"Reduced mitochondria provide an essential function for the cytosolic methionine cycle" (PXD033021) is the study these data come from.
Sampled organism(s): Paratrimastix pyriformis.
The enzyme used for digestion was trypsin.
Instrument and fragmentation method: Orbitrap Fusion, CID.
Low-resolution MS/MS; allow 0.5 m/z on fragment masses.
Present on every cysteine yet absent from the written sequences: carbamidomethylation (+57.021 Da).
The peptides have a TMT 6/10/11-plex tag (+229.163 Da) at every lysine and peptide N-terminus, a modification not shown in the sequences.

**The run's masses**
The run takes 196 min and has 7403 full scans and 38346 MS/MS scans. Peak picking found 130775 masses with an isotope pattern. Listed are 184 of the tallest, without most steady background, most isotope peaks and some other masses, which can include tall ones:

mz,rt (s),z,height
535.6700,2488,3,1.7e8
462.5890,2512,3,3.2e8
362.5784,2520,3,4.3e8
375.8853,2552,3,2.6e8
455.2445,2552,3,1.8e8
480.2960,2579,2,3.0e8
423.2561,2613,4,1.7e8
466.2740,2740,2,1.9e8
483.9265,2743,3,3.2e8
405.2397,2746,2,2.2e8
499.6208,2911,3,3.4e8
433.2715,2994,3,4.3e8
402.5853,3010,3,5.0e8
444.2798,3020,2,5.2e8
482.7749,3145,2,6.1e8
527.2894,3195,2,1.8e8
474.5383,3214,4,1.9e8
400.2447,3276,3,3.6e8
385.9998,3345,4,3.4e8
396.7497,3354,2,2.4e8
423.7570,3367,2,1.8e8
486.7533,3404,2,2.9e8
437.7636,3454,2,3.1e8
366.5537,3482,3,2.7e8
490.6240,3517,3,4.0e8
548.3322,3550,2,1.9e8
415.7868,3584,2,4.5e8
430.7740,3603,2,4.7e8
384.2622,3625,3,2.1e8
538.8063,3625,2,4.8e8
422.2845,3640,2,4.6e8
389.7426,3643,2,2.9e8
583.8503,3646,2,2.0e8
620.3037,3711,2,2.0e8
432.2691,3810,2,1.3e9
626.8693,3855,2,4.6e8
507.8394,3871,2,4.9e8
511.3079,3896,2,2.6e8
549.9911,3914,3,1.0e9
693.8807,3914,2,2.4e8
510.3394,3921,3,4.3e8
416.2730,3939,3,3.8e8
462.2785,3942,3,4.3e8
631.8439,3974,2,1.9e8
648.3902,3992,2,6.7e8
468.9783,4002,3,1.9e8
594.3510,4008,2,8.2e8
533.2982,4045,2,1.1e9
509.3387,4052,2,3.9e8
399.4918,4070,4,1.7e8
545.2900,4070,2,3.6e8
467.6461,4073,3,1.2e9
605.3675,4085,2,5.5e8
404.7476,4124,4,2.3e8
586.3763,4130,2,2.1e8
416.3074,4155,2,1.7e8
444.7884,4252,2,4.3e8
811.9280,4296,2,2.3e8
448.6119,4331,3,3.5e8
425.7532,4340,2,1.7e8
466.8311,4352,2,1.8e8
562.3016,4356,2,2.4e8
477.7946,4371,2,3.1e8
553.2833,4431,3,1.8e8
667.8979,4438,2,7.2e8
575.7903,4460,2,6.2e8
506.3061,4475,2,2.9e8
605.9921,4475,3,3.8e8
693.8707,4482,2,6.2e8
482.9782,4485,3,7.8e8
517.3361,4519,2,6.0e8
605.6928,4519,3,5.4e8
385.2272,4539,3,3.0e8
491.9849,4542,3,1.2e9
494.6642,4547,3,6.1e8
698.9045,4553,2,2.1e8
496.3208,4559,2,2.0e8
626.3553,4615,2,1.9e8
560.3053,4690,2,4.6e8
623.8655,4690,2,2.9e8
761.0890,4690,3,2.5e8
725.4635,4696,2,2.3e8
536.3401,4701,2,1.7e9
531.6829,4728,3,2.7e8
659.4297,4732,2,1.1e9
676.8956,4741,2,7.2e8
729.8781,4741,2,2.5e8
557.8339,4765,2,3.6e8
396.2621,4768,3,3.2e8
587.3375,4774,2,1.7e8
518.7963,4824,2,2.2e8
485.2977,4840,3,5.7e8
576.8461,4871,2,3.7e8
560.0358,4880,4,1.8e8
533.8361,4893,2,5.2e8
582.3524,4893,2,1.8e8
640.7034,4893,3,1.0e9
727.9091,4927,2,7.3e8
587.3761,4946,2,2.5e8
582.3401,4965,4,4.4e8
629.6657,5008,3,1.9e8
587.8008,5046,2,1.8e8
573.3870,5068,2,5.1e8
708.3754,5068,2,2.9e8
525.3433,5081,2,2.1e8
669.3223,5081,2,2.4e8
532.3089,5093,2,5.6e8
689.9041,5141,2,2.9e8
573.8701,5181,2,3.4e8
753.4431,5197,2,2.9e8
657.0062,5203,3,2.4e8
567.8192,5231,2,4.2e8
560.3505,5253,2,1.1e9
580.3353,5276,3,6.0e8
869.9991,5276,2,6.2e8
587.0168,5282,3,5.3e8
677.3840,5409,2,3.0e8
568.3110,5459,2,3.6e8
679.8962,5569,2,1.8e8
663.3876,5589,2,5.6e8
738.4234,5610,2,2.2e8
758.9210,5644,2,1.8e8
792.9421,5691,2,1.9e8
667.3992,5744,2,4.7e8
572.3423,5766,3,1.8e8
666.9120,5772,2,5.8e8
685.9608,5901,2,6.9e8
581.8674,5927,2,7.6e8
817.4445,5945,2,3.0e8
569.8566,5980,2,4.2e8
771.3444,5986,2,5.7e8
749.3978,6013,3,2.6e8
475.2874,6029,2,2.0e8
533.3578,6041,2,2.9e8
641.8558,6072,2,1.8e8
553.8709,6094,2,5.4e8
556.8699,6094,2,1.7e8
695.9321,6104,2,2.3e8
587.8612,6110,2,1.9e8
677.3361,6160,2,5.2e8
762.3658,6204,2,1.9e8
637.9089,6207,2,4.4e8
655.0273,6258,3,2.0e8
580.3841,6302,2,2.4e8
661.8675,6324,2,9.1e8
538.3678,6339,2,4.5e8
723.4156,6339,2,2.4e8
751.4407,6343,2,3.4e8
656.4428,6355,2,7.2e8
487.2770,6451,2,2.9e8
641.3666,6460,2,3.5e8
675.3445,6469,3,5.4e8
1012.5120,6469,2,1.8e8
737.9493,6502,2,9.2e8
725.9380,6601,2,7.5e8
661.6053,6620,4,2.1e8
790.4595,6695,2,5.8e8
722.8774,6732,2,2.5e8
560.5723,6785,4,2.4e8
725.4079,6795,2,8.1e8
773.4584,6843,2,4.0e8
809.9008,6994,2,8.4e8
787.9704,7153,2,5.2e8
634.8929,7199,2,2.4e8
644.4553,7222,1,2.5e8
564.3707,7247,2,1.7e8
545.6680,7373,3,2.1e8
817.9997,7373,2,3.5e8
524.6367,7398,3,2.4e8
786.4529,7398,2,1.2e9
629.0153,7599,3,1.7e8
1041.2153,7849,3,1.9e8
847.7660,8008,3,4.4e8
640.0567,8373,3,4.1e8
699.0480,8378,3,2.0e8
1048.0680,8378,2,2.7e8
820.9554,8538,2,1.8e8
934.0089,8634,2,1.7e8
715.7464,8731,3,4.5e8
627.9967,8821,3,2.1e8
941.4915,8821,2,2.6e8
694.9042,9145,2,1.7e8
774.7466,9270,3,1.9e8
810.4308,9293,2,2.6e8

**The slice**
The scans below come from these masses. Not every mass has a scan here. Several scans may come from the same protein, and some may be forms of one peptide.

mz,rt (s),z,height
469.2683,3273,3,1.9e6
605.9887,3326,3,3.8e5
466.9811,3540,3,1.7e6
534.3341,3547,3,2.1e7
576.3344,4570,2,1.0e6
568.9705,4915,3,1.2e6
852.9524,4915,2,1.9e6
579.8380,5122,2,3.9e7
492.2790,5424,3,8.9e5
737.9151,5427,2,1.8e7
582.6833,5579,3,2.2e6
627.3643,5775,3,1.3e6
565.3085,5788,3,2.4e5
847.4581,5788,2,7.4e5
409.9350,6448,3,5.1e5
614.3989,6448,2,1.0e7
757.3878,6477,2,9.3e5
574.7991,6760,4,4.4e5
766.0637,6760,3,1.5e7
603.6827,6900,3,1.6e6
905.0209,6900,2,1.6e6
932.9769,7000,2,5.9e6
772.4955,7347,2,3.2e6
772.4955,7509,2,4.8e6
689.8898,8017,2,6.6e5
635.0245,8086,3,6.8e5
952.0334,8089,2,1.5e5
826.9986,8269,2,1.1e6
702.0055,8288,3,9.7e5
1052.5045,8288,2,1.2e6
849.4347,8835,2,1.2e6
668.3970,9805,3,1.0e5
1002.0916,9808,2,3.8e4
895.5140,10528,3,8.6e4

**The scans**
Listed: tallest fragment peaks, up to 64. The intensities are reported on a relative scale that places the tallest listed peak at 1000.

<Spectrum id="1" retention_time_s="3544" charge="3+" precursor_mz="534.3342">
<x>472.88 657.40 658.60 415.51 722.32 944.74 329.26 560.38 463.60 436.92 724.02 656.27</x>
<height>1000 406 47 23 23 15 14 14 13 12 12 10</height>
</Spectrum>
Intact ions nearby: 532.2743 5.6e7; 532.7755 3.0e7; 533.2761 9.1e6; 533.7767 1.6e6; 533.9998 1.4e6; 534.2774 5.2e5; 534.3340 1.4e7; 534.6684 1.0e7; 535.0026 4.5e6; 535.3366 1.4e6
Ions assigned:
657.40  y4
415.51  b3 2+
944.74  b4
472.88  b4 2+
Peptide matches:
- KIEDPPSK: 0.99

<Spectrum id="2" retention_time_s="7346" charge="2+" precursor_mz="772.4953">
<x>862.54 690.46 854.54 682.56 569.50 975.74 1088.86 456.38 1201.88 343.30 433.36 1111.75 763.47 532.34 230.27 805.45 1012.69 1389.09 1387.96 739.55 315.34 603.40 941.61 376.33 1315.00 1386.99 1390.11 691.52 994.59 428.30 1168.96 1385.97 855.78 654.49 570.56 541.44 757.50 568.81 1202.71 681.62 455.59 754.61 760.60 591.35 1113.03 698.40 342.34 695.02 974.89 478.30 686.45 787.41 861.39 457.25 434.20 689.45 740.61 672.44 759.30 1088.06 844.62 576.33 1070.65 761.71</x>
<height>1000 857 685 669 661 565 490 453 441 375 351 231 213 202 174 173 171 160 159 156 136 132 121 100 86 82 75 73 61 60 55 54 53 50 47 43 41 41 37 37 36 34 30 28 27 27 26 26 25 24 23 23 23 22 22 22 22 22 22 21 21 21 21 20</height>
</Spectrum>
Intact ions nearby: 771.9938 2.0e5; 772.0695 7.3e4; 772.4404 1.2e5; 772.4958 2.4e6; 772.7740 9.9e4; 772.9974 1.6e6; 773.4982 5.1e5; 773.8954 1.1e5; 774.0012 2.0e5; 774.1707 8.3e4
Ions assigned:
376.33  y1
433.36  y2
532.34  y3
603.40  y4
690.46  y5
805.45  y6
862.54  y7
975.74  y8
1088.86  y9
1201.88  y10
343.30  b1
456.38  b2
569.50  b3
682.56  b4
739.55  b5
854.54  b6
941.61  b7
1012.69  b8
1111.75  b9
672.44  y5-H2O
787.41  y6-H2O
844.62  y7-H2O
1070.65  y9-H2O
994.59  b8-H2O
315.34  a1
428.30  a2
541.44  a3
654.49  a4
763.47  p-H2O 2+
434.20  y2 13C
457.25  b2 13C
570.56  b3 13C
691.52  y5 13C
740.61  b5 13C
1202.71  y10 13C
Peptide matches:
- IILLGDSAVGK: 0.50
- LLLIGDSAVGK: 0.50
The sequence fits with Ile and with Leu.

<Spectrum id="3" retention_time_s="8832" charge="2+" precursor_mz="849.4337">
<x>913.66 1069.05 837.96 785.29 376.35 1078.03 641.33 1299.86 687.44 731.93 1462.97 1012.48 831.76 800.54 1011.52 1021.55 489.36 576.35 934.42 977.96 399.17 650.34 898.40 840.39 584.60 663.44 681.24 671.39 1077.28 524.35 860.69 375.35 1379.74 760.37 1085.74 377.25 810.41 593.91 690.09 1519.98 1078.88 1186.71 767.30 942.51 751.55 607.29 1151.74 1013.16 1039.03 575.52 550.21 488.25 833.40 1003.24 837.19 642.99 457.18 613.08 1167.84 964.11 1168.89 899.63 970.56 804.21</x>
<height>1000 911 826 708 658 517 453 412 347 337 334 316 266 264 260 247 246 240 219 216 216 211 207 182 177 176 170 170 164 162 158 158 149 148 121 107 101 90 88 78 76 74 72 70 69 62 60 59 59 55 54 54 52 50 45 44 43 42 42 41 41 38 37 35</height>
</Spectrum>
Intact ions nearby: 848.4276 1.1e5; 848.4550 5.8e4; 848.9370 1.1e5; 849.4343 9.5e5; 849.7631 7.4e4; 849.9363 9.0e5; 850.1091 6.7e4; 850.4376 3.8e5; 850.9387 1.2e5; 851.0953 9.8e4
Ions assigned:
399.17  y3
785.29  y7
898.40  y8
1011.52  y9
687.44  b5
800.54  b6
913.66  b7
970.56  b8
1085.74  b9
1186.71  b10
1299.86  b11
1462.97  b12
1519.98  b13
767.30  y7-H2O
1379.74  y13-H2O
840.39  p-H2O 2+
Peptide matches:
- AGDTILIGDTLYGC: 0.99

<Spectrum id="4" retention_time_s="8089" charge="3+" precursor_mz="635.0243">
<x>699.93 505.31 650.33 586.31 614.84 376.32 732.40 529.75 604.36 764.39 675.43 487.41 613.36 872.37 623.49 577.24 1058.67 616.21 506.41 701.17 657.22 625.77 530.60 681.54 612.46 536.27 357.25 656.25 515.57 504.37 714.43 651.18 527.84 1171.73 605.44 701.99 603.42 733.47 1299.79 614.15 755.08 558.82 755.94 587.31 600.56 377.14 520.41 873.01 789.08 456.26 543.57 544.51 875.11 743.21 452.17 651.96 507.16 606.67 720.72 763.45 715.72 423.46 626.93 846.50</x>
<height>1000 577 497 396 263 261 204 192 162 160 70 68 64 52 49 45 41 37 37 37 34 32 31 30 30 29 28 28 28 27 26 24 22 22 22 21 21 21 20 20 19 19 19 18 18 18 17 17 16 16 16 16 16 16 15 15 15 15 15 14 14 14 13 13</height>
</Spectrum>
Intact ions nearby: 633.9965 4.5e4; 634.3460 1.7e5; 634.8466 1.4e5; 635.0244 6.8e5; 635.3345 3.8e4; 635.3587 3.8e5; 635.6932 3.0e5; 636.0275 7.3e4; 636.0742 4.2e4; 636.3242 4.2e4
Ions assigned:
376.32  y1
505.31  y2
604.36  y3
675.43  y4
732.40  y5
872.37  b6
1058.67  b7
529.75  b7 2+
1171.73  b8
586.31  b8 2+
614.84  b9 2+
1299.79  b10
650.33  b10 2+
699.93  b11 2+
764.39  b12 2+
714.43  y5-H2O
377.14  y1 13C
506.41  y2 13C
605.44  y3 13C
733.47  y5 13C
Peptide matches:
- TSPVEEWLGAVEK: 0.99

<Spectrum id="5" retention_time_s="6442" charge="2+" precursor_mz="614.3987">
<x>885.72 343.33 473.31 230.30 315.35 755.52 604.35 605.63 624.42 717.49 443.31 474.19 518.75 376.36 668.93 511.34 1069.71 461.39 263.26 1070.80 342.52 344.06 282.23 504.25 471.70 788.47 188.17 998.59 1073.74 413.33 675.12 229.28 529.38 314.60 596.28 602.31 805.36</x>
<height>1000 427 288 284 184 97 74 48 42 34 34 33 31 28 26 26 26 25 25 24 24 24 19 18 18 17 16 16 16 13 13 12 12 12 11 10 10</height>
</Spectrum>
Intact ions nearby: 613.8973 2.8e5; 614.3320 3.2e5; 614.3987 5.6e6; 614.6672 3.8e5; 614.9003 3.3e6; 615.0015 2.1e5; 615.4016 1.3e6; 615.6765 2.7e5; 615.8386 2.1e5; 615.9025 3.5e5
Ions assigned:
376.36  y1
473.31  y2
604.35  y3
717.49  y4
885.72  y6
443.31  y6 2+
343.33  b1
511.34  b3
624.42  b4
755.52  b5
315.35  a1
605.63  p-H2O 2+
474.19  y2 13C
Peptide matches:
- IPALMPK: 0.99

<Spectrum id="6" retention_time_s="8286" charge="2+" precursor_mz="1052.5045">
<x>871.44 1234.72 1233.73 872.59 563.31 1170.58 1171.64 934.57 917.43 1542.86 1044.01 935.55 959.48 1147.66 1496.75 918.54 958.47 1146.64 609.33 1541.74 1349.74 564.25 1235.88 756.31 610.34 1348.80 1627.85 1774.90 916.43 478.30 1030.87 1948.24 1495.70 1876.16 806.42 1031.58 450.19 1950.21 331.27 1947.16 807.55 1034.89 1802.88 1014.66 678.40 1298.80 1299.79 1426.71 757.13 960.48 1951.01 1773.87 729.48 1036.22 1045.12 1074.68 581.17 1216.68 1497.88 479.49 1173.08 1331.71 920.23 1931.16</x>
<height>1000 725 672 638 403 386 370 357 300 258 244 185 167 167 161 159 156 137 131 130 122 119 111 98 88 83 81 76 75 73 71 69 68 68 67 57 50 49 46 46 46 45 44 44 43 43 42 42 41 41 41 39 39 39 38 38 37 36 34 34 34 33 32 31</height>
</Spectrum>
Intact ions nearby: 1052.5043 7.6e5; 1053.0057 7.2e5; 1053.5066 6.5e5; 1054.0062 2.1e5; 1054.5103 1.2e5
Ions assigned:
450.19  y4
563.31  y5
678.40  y6
806.42  y8
934.57  y9
1146.64  y11
1233.73  y12
1348.80  y13
1495.70  y14
331.27  b1
478.30  b2
609.33  b3
756.31  b4
871.44  b5
958.47  b6
1170.58  b8
1298.80  b9
1426.71  b11
1541.74  b12
916.43  y9-H2O
917.43  y9-NH3
1031.58  y10-H2O
1216.68  y12-NH3
1331.71  y13-NH3
564.25  y5 13C
757.13  b4 13C
872.59  b5 13C
918.54  y9-NH3 13C
935.55  y9 13C
1299.79  b9 13C
Peptide matches:
- TFMFDSPDQGADLFAGR: 0.99

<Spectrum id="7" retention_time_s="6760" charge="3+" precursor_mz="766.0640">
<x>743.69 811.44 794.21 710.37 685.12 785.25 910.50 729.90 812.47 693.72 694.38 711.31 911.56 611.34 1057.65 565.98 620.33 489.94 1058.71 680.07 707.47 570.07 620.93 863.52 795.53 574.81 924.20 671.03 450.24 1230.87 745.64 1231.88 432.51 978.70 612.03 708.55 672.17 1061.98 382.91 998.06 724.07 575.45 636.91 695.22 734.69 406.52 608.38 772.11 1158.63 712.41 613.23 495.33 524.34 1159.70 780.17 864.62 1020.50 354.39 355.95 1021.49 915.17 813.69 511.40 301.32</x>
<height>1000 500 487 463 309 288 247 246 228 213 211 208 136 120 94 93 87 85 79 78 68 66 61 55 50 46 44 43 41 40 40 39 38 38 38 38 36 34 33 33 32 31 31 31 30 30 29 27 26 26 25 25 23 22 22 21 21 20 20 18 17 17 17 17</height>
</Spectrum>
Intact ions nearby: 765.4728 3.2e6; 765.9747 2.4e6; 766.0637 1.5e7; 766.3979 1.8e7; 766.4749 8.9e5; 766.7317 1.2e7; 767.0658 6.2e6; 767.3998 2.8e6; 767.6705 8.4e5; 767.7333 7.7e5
Ions assigned:
450.24  y3
710.37  y5
811.44  y6
910.50  y7
1057.65  y8
1158.63  y9
795.53  y13 2+
495.33  b3
608.38  b4
707.47  b5
354.39  b5 2+
863.52  b7
978.70  b8
489.94  b8 2+
620.33  b10 2+
693.72  b11 2+
743.69  b12 2+
794.21  b13 2+
924.20  b15 2+
611.34  b10-H2O 2+
685.12  b11-H2O 2+
708.55  b5 13C
711.31  y5 13C
812.47  y6 13C
864.62  b7 13C
911.56  y7 13C
1058.71  y8 13C
1159.70  y9 13C
Peptide matches:
- HGALVGVDCTFVTPYFQR: 0.99

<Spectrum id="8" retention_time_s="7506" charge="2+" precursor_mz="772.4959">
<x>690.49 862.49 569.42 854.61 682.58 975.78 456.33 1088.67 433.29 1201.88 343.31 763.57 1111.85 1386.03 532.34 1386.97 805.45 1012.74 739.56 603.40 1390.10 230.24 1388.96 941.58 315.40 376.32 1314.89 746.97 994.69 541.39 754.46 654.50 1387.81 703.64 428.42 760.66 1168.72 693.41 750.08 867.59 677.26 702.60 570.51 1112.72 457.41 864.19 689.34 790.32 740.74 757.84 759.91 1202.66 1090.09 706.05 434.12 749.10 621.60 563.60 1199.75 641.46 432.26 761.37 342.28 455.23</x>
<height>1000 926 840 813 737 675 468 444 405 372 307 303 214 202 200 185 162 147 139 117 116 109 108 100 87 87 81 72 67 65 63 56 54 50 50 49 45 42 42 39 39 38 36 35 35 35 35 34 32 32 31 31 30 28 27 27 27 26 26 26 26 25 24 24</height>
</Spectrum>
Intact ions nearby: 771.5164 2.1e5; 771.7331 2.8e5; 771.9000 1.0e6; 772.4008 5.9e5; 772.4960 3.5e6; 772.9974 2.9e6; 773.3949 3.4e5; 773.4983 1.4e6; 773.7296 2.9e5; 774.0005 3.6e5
Ions assigned:
376.32  y1
433.29  y2
532.34  y3
603.40  y4
690.49  y5
805.45  y6
862.49  y7
975.78  y8
1088.67  y9
1201.88  y10
343.31  b1
456.33  b2
569.42  b3
682.58  b4
739.56  b5
854.61  b6
941.58  b7
1012.74  b8
1111.85  b9
1168.72  b10
994.69  b8-H2O
315.40  a1
428.42  a2
541.39  a3
654.50  a4
763.57  p-H2O 2+
434.12  y2 13C
457.41  b2 13C
570.51  b3 13C
740.74  b5 13C
1112.72  b9 13C
Peptide matches:
- IILLGDSAVGK: 0.50
- LLLIGDSAVGK: 0.50
The sequence fits with Ile and with Leu.

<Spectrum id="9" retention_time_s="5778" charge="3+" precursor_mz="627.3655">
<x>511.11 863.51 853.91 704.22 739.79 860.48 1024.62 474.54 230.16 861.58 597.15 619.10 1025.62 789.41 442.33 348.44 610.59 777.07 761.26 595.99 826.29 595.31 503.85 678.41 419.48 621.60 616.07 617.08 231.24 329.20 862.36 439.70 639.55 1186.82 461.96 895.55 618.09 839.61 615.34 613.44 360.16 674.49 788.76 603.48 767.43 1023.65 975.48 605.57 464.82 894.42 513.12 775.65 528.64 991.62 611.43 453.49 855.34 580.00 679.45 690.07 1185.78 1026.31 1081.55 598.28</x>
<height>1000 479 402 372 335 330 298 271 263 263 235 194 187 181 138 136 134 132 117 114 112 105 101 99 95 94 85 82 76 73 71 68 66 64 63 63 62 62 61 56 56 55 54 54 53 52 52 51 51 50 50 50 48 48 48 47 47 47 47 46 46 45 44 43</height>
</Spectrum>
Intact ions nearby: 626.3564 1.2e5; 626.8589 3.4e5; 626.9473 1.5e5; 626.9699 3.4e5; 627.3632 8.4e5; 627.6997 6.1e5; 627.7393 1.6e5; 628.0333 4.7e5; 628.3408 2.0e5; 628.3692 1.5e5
Ions assigned:
603.48  y5
674.49  y6
761.26  y7
860.48  y8
975.48  y9
1185.78  y11
329.20  b1
442.33  b2
348.44  b4 2+
453.49  b6 2+
511.11  b7 2+
639.55  b10 2+
704.22  b11 2+
739.79  b12 2+
789.41  b13 2+
853.91  b14 2+
678.41  b4-NH3
474.54  y13-H2O 3+ or y4
595.31  b9-H2O 2+ or b9-NH3 2+
621.60  p-H2O 3+
679.45  b4-NH3 13C
Peptide matches:
- VIPRPLDVSAEAVER: 0.99

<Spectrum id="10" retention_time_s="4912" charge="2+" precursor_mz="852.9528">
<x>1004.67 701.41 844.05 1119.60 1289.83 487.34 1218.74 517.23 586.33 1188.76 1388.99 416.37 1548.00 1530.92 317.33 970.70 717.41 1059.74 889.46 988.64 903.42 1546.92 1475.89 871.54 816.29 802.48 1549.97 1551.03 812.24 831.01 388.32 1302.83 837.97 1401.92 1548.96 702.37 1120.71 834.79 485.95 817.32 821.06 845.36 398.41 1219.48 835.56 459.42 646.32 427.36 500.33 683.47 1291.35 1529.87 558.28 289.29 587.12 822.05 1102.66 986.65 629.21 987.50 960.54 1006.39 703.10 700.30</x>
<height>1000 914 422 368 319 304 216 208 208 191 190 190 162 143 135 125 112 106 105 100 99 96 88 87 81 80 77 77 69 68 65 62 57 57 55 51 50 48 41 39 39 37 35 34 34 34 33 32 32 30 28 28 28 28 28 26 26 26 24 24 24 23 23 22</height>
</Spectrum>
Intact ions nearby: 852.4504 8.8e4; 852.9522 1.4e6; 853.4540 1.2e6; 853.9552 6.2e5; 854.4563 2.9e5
Ions assigned:
517.23  y4
646.32  y5
717.41  y6
816.29  y7
903.42  y8
1004.67  y9
1119.60  y10
1218.74  y11
1289.83  y12
1388.99  y13
317.33  b1
416.37  b2
487.34  b3
586.33  b4
701.41  b5
802.48  b6
889.46  b7
988.64  b8
1059.74  b9
1188.76  b10
1302.83  b11
1401.92  b12
1530.92  b13
500.33  y4-NH3
700.30  y6-NH3
986.65  y9-H2O
1102.66  y10-NH3
398.41  b2-H2O
683.47  b5-H2O
871.54  b7-H2O
970.70  b8-H2O
289.29  a1
388.32  a2
459.42  a3
960.54  a8
844.05  p-H2O 2+
702.37  b5 13C
817.32  y7 13C
1120.71  y10 13C
Peptide matches:
- SVAVDTSVAENVER: 0.99

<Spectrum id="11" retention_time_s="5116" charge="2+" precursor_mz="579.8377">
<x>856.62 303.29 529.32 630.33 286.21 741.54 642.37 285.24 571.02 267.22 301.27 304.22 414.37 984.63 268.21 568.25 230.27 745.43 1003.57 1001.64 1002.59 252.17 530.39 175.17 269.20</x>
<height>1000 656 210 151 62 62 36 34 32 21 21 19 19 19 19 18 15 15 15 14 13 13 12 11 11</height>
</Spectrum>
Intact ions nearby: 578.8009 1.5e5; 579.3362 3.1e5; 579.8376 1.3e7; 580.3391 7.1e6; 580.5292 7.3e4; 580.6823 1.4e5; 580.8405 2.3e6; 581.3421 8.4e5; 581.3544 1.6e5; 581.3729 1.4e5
Ions assigned:
175.17  y1
303.29  y2
630.33  y5
301.27  b1
414.37  b2
529.32  b3
642.37  b4
741.54  b5
856.62  b6
984.63  b7
285.24  y2-H2O
286.21  y2-NH3
571.02  p-H2O 2+
530.39  b3 13C
Peptide matches:
- ALDLVDQR: 0.99

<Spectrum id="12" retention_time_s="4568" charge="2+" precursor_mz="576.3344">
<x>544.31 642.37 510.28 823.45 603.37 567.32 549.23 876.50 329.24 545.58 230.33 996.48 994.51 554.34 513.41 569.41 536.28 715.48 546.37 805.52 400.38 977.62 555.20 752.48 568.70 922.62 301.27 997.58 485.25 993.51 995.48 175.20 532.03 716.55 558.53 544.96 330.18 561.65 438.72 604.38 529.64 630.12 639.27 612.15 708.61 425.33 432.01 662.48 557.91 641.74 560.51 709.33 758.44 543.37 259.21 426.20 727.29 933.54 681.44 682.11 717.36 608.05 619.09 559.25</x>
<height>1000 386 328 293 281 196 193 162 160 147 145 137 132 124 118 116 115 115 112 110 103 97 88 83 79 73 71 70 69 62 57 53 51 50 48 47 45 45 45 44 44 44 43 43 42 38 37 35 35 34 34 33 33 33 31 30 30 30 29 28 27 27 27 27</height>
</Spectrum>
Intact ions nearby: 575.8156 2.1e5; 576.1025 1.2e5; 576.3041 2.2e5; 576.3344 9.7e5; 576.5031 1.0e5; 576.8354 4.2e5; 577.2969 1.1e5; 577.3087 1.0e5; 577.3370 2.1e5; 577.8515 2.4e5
Ions assigned:
175.20  y1
510.28  y4
639.27  y5
752.48  y6
823.45  y7
329.24  b1
400.38  b2
513.41  b3
642.37  b4
805.52  b5
876.50  b6
977.62  b7
259.21  y2-NH3
301.27  a1
567.32  p-H2O 2+
Peptide matches:
- VALEYATR: 0.99

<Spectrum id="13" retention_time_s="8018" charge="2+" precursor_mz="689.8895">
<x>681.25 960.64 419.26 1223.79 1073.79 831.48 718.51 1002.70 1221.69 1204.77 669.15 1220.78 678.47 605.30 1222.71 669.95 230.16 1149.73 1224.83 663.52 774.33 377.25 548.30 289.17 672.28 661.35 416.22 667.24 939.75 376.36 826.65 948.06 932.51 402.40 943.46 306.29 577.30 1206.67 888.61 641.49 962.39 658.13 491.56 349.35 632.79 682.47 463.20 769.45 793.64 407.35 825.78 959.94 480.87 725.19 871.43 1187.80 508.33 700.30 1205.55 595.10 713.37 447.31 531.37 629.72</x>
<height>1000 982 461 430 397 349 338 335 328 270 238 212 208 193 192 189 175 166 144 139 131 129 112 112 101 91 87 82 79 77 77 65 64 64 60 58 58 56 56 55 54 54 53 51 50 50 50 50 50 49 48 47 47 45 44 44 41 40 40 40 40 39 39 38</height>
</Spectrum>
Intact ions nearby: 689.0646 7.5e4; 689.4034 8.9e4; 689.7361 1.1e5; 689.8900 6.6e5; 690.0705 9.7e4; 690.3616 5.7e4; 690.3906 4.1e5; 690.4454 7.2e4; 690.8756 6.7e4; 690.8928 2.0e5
Ions assigned:
306.29  y2
419.26  y3
548.30  y4
661.35  y5
774.33  y6
888.61  y7
1002.70  y8
377.25  b1
605.30  b3
718.51  b4
831.48  b5
960.64  b6
1073.79  b7
1204.77  b8
289.17  y2-NH3
531.37  y4-NH3
871.43  y7-NH3
700.30  b4-H2O
943.46  b6-NH3
349.35  a1
463.20  a2
577.30  a3
932.51  a6
681.25  p-H2O 2+
Peptide matches:
- FNNLLEIMR: 0.99

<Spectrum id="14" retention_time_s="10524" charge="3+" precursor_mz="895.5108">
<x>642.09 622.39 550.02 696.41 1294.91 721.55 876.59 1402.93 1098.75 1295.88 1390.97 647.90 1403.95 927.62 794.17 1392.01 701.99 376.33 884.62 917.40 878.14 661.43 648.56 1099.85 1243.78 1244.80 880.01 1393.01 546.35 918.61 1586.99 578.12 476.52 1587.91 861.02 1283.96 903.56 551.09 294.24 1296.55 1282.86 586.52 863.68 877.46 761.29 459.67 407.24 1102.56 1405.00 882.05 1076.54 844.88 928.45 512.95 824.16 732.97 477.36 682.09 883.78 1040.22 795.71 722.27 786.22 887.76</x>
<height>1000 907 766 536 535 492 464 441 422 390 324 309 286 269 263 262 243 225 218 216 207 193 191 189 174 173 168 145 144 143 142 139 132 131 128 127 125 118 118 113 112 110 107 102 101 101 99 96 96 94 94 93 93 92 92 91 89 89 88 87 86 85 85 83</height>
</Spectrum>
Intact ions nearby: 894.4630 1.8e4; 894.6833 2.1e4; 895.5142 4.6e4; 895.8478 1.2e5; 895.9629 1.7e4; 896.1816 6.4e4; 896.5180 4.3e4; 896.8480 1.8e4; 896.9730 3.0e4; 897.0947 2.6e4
Ions assigned:
376.33  y1
546.35  y3
661.43  y4
1098.75  y8
550.02  y8 2+
1294.91  y10
647.90  y10 2+
721.55  y11 2+
1243.78  b10
622.39  b10 2+
1390.97  b11
1586.99  b13
794.17  b13 2+
884.62  y15 2+ or y6-H2O
1099.85  y8 13C
1295.88  y10 13C
1392.01  b11 13C
1587.91  b13 13C
Peptide matches:
- VWLSAMPSAAFPVPVLQN(deam)GIK: 0.80

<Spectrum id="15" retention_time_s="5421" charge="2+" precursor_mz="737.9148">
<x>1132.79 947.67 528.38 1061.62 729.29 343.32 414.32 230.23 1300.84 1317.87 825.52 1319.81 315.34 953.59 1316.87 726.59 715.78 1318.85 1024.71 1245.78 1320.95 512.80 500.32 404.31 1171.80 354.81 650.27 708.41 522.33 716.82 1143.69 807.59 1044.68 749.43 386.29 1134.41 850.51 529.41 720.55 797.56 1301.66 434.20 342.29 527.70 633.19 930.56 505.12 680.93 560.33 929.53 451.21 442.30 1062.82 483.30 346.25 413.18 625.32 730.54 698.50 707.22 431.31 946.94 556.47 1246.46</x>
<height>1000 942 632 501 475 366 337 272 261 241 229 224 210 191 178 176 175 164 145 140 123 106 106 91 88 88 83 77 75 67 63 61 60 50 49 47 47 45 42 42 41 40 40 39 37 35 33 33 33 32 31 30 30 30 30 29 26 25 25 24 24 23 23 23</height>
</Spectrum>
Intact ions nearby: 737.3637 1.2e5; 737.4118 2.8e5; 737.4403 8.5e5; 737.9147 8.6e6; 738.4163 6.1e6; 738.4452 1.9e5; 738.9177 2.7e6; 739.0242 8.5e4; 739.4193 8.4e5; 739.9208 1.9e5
Ions assigned:
451.21  y3
522.33  y4
650.27  y5
749.43  y6
850.51  y7
947.67  y8
1061.62  y9
1132.79  y10
343.32  b1
414.32  b2
528.38  b3
625.32  b4
726.59  b5
825.52  b6
953.59  b7
1024.71  b8
1171.80  b9
1300.84  b10
434.20  y3-NH3
929.53  y8-H2O
930.56  y8-NH3
1044.68  y9-NH3
708.41  b5-H2O
807.59  b6-H2O
315.34  a1
386.29  a2
500.32  a3
698.50  a5
797.56  a6
1143.69  a9
729.29  p-H2O 2+
529.41  b3 13C
1062.82  y9 13C
1301.66  b10 13C
Peptide matches:
- IANPTVQAFER: 0.99

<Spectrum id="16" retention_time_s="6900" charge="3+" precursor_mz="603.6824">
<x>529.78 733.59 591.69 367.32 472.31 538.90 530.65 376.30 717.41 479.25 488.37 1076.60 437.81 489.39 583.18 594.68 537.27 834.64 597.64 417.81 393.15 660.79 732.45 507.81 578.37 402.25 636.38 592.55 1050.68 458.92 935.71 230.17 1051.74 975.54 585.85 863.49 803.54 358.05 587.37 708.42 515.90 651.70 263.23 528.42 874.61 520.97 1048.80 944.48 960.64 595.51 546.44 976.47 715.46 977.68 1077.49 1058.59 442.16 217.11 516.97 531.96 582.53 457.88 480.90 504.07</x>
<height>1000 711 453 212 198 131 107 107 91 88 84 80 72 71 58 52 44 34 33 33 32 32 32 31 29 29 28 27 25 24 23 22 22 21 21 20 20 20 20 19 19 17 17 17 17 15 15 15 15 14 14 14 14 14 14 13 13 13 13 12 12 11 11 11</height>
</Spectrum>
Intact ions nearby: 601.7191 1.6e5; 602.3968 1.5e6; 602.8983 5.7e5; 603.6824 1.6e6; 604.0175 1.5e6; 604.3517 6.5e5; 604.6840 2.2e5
Ions assigned:
376.30  y1
636.38  y3
733.59  y4
367.32  y4 2+
834.64  y5
417.81  y5 2+
935.71  y6
732.45  b6
803.54  b7
402.25  b7 2+
437.81  b8 2+
975.54  b9
488.37  b9 2+
1076.60  b10
538.90  b10 2+
660.79  b12 2+
717.41  b13 2+
472.31  y2-NH3
479.25  b9-H2O 2+
529.78  b10-H2O 2+
578.37  b11-H2O 2+
976.47  b9 13C
1077.49  b10 13C
Peptide matches:
- GMGAVSAATTPFLK: 0.99

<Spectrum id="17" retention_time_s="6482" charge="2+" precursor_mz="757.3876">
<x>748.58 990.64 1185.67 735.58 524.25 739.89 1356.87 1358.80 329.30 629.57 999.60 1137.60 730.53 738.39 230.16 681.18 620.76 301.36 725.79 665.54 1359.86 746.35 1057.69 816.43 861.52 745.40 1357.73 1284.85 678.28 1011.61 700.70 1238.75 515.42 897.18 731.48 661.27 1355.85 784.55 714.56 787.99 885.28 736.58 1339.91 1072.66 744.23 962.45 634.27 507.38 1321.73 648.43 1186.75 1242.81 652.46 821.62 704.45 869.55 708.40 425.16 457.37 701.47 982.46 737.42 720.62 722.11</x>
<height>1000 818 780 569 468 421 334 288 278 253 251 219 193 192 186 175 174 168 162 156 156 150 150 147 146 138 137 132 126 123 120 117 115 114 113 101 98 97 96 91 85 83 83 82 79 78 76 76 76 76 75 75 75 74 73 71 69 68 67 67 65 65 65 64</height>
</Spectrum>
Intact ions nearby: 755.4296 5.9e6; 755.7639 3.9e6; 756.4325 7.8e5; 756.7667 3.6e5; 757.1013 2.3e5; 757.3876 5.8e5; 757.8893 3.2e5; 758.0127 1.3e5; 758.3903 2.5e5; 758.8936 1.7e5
Ions assigned:
524.25  y4
784.55  y6
999.60  y8
1185.67  y9
329.30  b1
515.42  b2
629.57  b3
730.53  b4
861.52  b5
990.64  b6
1137.60  b7
1238.75  b8
1339.91  b9
507.38  y4-NH3
982.46  y8-NH3
1321.73  b9-H2O
301.36  a1
748.58  p-H2O 2+
731.48  b4 13C
1186.75  y9 13C
Peptide matches:
- VWNTMEFTTR: 0.99

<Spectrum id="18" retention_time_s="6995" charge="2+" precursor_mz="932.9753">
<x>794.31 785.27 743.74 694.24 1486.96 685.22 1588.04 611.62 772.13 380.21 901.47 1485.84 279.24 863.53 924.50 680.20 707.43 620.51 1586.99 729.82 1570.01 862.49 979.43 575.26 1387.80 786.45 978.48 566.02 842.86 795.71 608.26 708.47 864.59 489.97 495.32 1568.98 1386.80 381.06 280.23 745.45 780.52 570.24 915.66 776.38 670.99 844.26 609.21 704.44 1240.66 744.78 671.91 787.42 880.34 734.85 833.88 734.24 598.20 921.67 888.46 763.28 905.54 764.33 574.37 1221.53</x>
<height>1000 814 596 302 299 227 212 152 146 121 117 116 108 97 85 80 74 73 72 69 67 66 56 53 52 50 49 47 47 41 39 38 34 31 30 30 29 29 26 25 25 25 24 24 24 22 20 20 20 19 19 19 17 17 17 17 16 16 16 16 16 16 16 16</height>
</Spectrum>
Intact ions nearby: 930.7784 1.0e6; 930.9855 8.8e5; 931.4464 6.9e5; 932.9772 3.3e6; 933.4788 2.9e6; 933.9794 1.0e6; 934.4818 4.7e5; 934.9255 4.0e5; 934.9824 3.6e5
Compared with scan 7, this peptide measures about 431.23 Da lighter. The peaks in common include scan 7's b3, b5, b7, b8, b8 2+, b12 2+ and b13 2+. Shifted by that mass: that scan's y5 to 279.24 (y2 here), y6 to 380.21 (y3 here).
Ions assigned:
279.24  y2
380.21  y3
495.32  b3
707.43  b5
863.53  b7
978.48  b8
489.97  b8 2+
1386.80  b11
694.24  b11 2+
1485.84  b12
743.74  b12 2+
1586.99  b13
794.31  b13 2+
611.62  b10-H2O 2+
1568.98  b13-H2O
381.06  y3 13C
708.47  b5 13C
864.59  b7 13C
Peptide matches:
- HGALVGVDCTFVTPY: 0.99

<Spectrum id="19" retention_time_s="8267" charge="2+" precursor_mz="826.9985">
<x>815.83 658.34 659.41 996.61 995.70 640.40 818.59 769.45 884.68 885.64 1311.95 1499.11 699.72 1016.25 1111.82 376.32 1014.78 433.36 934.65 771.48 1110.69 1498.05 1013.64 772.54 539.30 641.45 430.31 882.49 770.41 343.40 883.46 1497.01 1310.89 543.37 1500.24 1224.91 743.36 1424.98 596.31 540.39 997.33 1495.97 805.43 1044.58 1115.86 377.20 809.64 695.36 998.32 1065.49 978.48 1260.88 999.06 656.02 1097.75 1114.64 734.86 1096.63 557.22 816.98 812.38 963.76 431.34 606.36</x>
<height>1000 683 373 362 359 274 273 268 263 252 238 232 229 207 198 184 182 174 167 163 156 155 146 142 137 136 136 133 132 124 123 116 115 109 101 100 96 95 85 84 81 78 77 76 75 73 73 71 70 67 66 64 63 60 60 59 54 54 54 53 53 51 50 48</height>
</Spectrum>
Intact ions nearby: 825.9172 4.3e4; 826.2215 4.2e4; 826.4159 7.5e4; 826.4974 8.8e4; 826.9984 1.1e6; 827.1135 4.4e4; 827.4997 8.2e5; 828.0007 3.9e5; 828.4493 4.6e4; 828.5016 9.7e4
Ions assigned:
376.32  y1
539.30  y2
769.45  y4
882.49  y5
995.70  y6
1110.69  y7
1310.89  y9
656.02  y9 2+
343.40  b1
430.31  b2
543.37  b3
658.34  b4
771.48  b5
884.68  b6
1013.64  b7
1114.64  b8
1096.63  b8-H2O
640.40  y3 or b4-H2O
431.34  b2 13C
659.41  b4 13C
770.41  y4 13C
Peptide matches:
- LSIDLLETYK: 0.99

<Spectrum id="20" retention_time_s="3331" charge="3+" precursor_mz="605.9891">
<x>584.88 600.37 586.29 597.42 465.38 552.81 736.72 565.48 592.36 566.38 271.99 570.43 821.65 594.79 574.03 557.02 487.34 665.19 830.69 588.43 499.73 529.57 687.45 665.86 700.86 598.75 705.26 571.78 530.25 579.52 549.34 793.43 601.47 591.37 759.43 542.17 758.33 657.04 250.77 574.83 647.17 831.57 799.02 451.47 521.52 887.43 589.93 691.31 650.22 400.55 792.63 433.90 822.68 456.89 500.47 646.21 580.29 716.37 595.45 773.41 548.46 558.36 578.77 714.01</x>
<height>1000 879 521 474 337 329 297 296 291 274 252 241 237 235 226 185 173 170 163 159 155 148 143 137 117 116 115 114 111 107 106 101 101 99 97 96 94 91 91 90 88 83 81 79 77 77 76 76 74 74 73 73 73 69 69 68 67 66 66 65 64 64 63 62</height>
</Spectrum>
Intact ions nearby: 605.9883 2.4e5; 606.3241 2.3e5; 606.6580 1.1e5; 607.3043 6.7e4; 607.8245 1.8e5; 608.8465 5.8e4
Ions assigned:
487.34  y5
687.45  y7
758.33  y8
887.43  y9
465.38  b5 2+
565.48  b7 2+
665.19  b9 2+
700.86  b10 2+
736.72  b11 2+
821.65  b13 2+
600.37  p-H2O 3+
Peptide matches:
- RREEEEAAEAALGR: 0.99

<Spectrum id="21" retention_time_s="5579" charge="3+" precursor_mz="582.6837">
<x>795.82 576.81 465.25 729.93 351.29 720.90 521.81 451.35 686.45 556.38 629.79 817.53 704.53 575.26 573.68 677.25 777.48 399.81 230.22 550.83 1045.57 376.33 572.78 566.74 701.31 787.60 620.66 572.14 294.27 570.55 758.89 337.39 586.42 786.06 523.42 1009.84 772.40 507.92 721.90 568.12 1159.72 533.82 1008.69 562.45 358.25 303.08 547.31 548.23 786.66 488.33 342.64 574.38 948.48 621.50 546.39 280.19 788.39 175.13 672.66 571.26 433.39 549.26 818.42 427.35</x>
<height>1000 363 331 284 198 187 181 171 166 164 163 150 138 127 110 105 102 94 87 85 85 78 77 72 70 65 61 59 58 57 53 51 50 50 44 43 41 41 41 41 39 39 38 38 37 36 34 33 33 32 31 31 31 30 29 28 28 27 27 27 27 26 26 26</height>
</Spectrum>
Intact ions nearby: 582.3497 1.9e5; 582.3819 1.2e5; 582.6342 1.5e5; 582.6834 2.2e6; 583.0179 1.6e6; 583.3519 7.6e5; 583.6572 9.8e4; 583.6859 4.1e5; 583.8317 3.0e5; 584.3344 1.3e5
Ions assigned:
175.13  y1
488.33  y4
575.26  y5
704.53  y6
817.53  y7
948.48  y8
1045.57  y9
523.42  y9 2+
1159.72  y10
294.27  b1 2+
351.29  b2 2+
399.81  b3 2+
465.25  b4 2+
521.81  b5 2+
586.42  b6 2+
629.79  b7 2+
686.45  b8 2+
729.93  b9 2+
786.66  b10 2+
358.25  y3-NH3
677.25  b8-H2O 2+
720.90  b9-H2O 2+
777.48  b10-H2O 2+
576.81  p-H2O 3+
818.42  y7 13C
Peptide matches:
- KNPMLESLSLR: 0.99

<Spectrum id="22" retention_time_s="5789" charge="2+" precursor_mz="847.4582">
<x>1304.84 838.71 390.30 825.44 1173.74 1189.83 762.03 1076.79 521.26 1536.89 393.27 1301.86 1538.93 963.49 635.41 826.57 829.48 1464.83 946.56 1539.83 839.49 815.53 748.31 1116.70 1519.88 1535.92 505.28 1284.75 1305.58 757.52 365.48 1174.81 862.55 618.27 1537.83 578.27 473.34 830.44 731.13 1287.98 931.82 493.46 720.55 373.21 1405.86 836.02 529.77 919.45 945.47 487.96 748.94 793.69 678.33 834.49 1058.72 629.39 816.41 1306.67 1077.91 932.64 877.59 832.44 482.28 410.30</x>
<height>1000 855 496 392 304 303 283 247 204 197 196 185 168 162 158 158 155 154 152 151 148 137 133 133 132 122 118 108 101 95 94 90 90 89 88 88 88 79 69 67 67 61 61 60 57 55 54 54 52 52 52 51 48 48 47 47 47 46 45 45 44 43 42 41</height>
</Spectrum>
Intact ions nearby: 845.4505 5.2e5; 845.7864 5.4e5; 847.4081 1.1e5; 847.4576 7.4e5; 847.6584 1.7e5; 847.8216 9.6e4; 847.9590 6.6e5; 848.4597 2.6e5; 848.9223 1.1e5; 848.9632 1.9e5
Ions assigned:
390.30  y3
505.28  y4
832.44  y7
946.56  y8
1116.70  y10
1173.74  y11
1301.86  y12
393.27  b1
521.26  b2
578.27  b3
635.41  b4
862.55  b6
963.49  b7
1076.79  b8
1189.83  b9
1304.84  b10
1405.86  b11
1519.88  b12
373.21  y3-NH3
815.53  y7-NH3
1284.75  y12-NH3
945.47  b7-H2O
1058.72  b8-H2O
493.46  a2
720.55  a5
834.49  a6
618.27  y5 or b4-NH3
838.71  p-H2O 2+
816.41  y7-NH3 13C
1077.91  b8 13C
1174.81  y11 13C
Peptide matches:
- YQGGINTLIDTNR: 0.99

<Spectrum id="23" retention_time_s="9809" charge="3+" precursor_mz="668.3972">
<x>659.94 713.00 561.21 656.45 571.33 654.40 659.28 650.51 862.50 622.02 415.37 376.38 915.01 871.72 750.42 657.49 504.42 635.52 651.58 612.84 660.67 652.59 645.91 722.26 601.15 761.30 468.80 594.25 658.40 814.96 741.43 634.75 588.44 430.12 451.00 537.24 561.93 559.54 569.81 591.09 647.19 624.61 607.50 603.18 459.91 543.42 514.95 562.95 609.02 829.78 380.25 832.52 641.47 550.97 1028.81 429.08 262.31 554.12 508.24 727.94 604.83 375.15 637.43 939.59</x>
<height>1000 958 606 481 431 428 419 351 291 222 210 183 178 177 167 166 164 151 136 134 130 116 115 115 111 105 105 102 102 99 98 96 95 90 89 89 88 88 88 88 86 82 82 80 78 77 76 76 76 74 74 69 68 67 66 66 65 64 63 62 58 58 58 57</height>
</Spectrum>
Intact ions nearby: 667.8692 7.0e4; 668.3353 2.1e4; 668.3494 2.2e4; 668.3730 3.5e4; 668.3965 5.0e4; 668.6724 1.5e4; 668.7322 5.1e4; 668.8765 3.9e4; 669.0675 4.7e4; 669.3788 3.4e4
Ions assigned:
262.31  y2
375.15  y3
504.42  y4
561.21  y5
761.30  y7
862.50  y8
1028.81  b7
571.33  b8 2+
622.02  b9 2+
722.26  b11 2+
750.42  b12 2+
814.96  b13 2+
871.72  b14 2+
915.01  b15 2+
713.00  b11-H2O 2+
Peptide matches:
- YLPLLAQLTTVGEISR: 0.90

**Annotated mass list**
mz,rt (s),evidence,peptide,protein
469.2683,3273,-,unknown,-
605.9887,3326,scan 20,RREEEEAAEAALGR,Dynein heavy chain 6 (A0ABQ8UIG7)
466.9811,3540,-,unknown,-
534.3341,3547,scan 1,KIEDPPSK,Drug/Metabolite Transporter (A0ABQ8UD29)
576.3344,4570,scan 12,VALEYATR,Dynein heavy chain 6 (A0ABQ8UIG7)
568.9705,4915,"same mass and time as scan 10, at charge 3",SVAVDTSVAENVER,Methionine gamma-lyase (A0ABQ8UQM8)
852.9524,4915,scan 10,SVAVDTSVAENVER,Methionine gamma-lyase (A0ABQ8UQM8)
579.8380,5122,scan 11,ALDLVDQR,Methionine gamma-lyase (A0ABQ8UQM8)
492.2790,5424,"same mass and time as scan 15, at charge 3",IANPTVQAFER,Methionine gamma-lyase (A0ABQ8UQM8)
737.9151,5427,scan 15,IANPTVQAFER,Methionine gamma-lyase (A0ABQ8UQM8)
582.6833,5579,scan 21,KNPMLESLSLR,Uncharacterized protein (A0ABQ8UKG7)
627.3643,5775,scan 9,VIPRPLDVSAEAVER,Uncharacterized protein (A0ABQ8UKG7)
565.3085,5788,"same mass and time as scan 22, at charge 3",YQGGINTLIDTNR,Dynein heavy chain 6 (A0ABQ8UIG7)
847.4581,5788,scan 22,YQGGINTLIDTNR,Dynein heavy chain 6 (A0ABQ8UIG7)
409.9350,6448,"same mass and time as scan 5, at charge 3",IPALMPK,Drug/Metabolite Transporter (A0ABQ8UD29)
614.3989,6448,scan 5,IPALMPK,Drug/Metabolite Transporter (A0ABQ8UD29)
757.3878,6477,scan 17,VWNTMEFTTR,Dynein heavy chain 6 (A0ABQ8UIG7)
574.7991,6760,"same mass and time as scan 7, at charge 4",HGALVGVDCTFVTPYFQR,Methionine gamma-lyase (A0ABQ8UQM8)
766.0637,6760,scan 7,HGALVGVDCTFVTPYFQR,Methionine gamma-lyase (A0ABQ8UQM8)
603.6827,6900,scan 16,GMGAVSAATTPFLK,Methionine gamma-lyase (A0ABQ8UQM8)
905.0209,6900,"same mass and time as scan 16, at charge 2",GMGAVSAATTPFLK,Methionine gamma-lyase (A0ABQ8UQM8)
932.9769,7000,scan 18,HGALVGVDCTFVTPY,Methionine gamma-lyase (A0ABQ8UQM8)
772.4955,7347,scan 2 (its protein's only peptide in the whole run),IILLGDSAVGK (I or L uncertain),Ras-related protein Rab-1A (A0ABQ8UNY9) (rests on one peptide)
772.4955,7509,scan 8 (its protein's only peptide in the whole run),IILLGDSAVGK (I or L uncertain),Ras-related protein Rab-1A (A0ABQ8UNY9) (rests on one peptide)
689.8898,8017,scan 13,FNNLLEIMR,Dynein heavy chain 6 (A0ABQ8UIG7)
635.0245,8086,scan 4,TSPVEEWLGAVEK,Dynein heavy chain 6 (A0ABQ8UIG7)
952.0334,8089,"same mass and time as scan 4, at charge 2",TSPVEEWLGAVEK,Dynein heavy chain 6 (A0ABQ8UIG7)
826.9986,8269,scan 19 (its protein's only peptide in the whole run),LSIDLLETYK,dual-specificity kinase (A0ABQ8USH9) (rests on one peptide)
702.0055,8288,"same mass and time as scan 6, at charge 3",TFMFDSPDQGADLFAGR,Methionine gamma-lyase (A0ABQ8UQM8)
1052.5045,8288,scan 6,TFMFDSPDQGADLFAGR,Methionine gamma-lyase (A0ABQ8UQM8)
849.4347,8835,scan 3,AGDTILIGDTLYGC,Methionine gamma-lyase (A0ABQ8UQM8)
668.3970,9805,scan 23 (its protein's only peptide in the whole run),YLPLLAQLTTVGEISR,Glucosamine 6-phosphate N-acetyltransferase (A0ABQ8UQG8) (rests on one peptide)
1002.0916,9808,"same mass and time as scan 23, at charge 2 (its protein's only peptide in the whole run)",YLPLLAQLTTVGEISR,Glucosamine 6-phosphate N-acetyltransferase (A0ABQ8UQG8) (rests on one peptide)
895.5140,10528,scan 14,VWLSAMPSAAFPVPVLQN(deam)GIK (uncertain),"Dynein heavy chain 6 (A0ABQ8UIG7), if the peptide is right"

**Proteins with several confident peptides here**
- Scans 1 and 5: 2 peptides of Drug/Metabolite Transporter (PAPYR_8935, A0ABQ8UD29). These scans cover residues 78-85 and 352-358 of its 387 residues.
- Scans 3, 6, 7, 10, 11, 15, 16 and 18: 8 peptides of Methionine gamma-lyase (PAPYR_5066, A0ABQ8UQM8). These scans cover residues 87-103, 112-122, 139-166, 182-195, 231-248 and 442-449 of its 450 residues.
- Scans 4, 12, 13, 17, 20 and 22: 6 peptides of Dynein heavy chain 6 (PAPYR_5075, A0ABQ8UIG7). These scans cover residues 495-508, 661-668, 1106-1115, 1381-1393, 2848-2860 and 4188-4196 of its 4464 residues. Scan 14 may belong here too.
- Scans 9 and 21: 2 peptides of Uncharacterized protein (PAPYR_6597, A0ABQ8UKG7). These scans cover residues 106-116 and 435-449 of its 718 residues.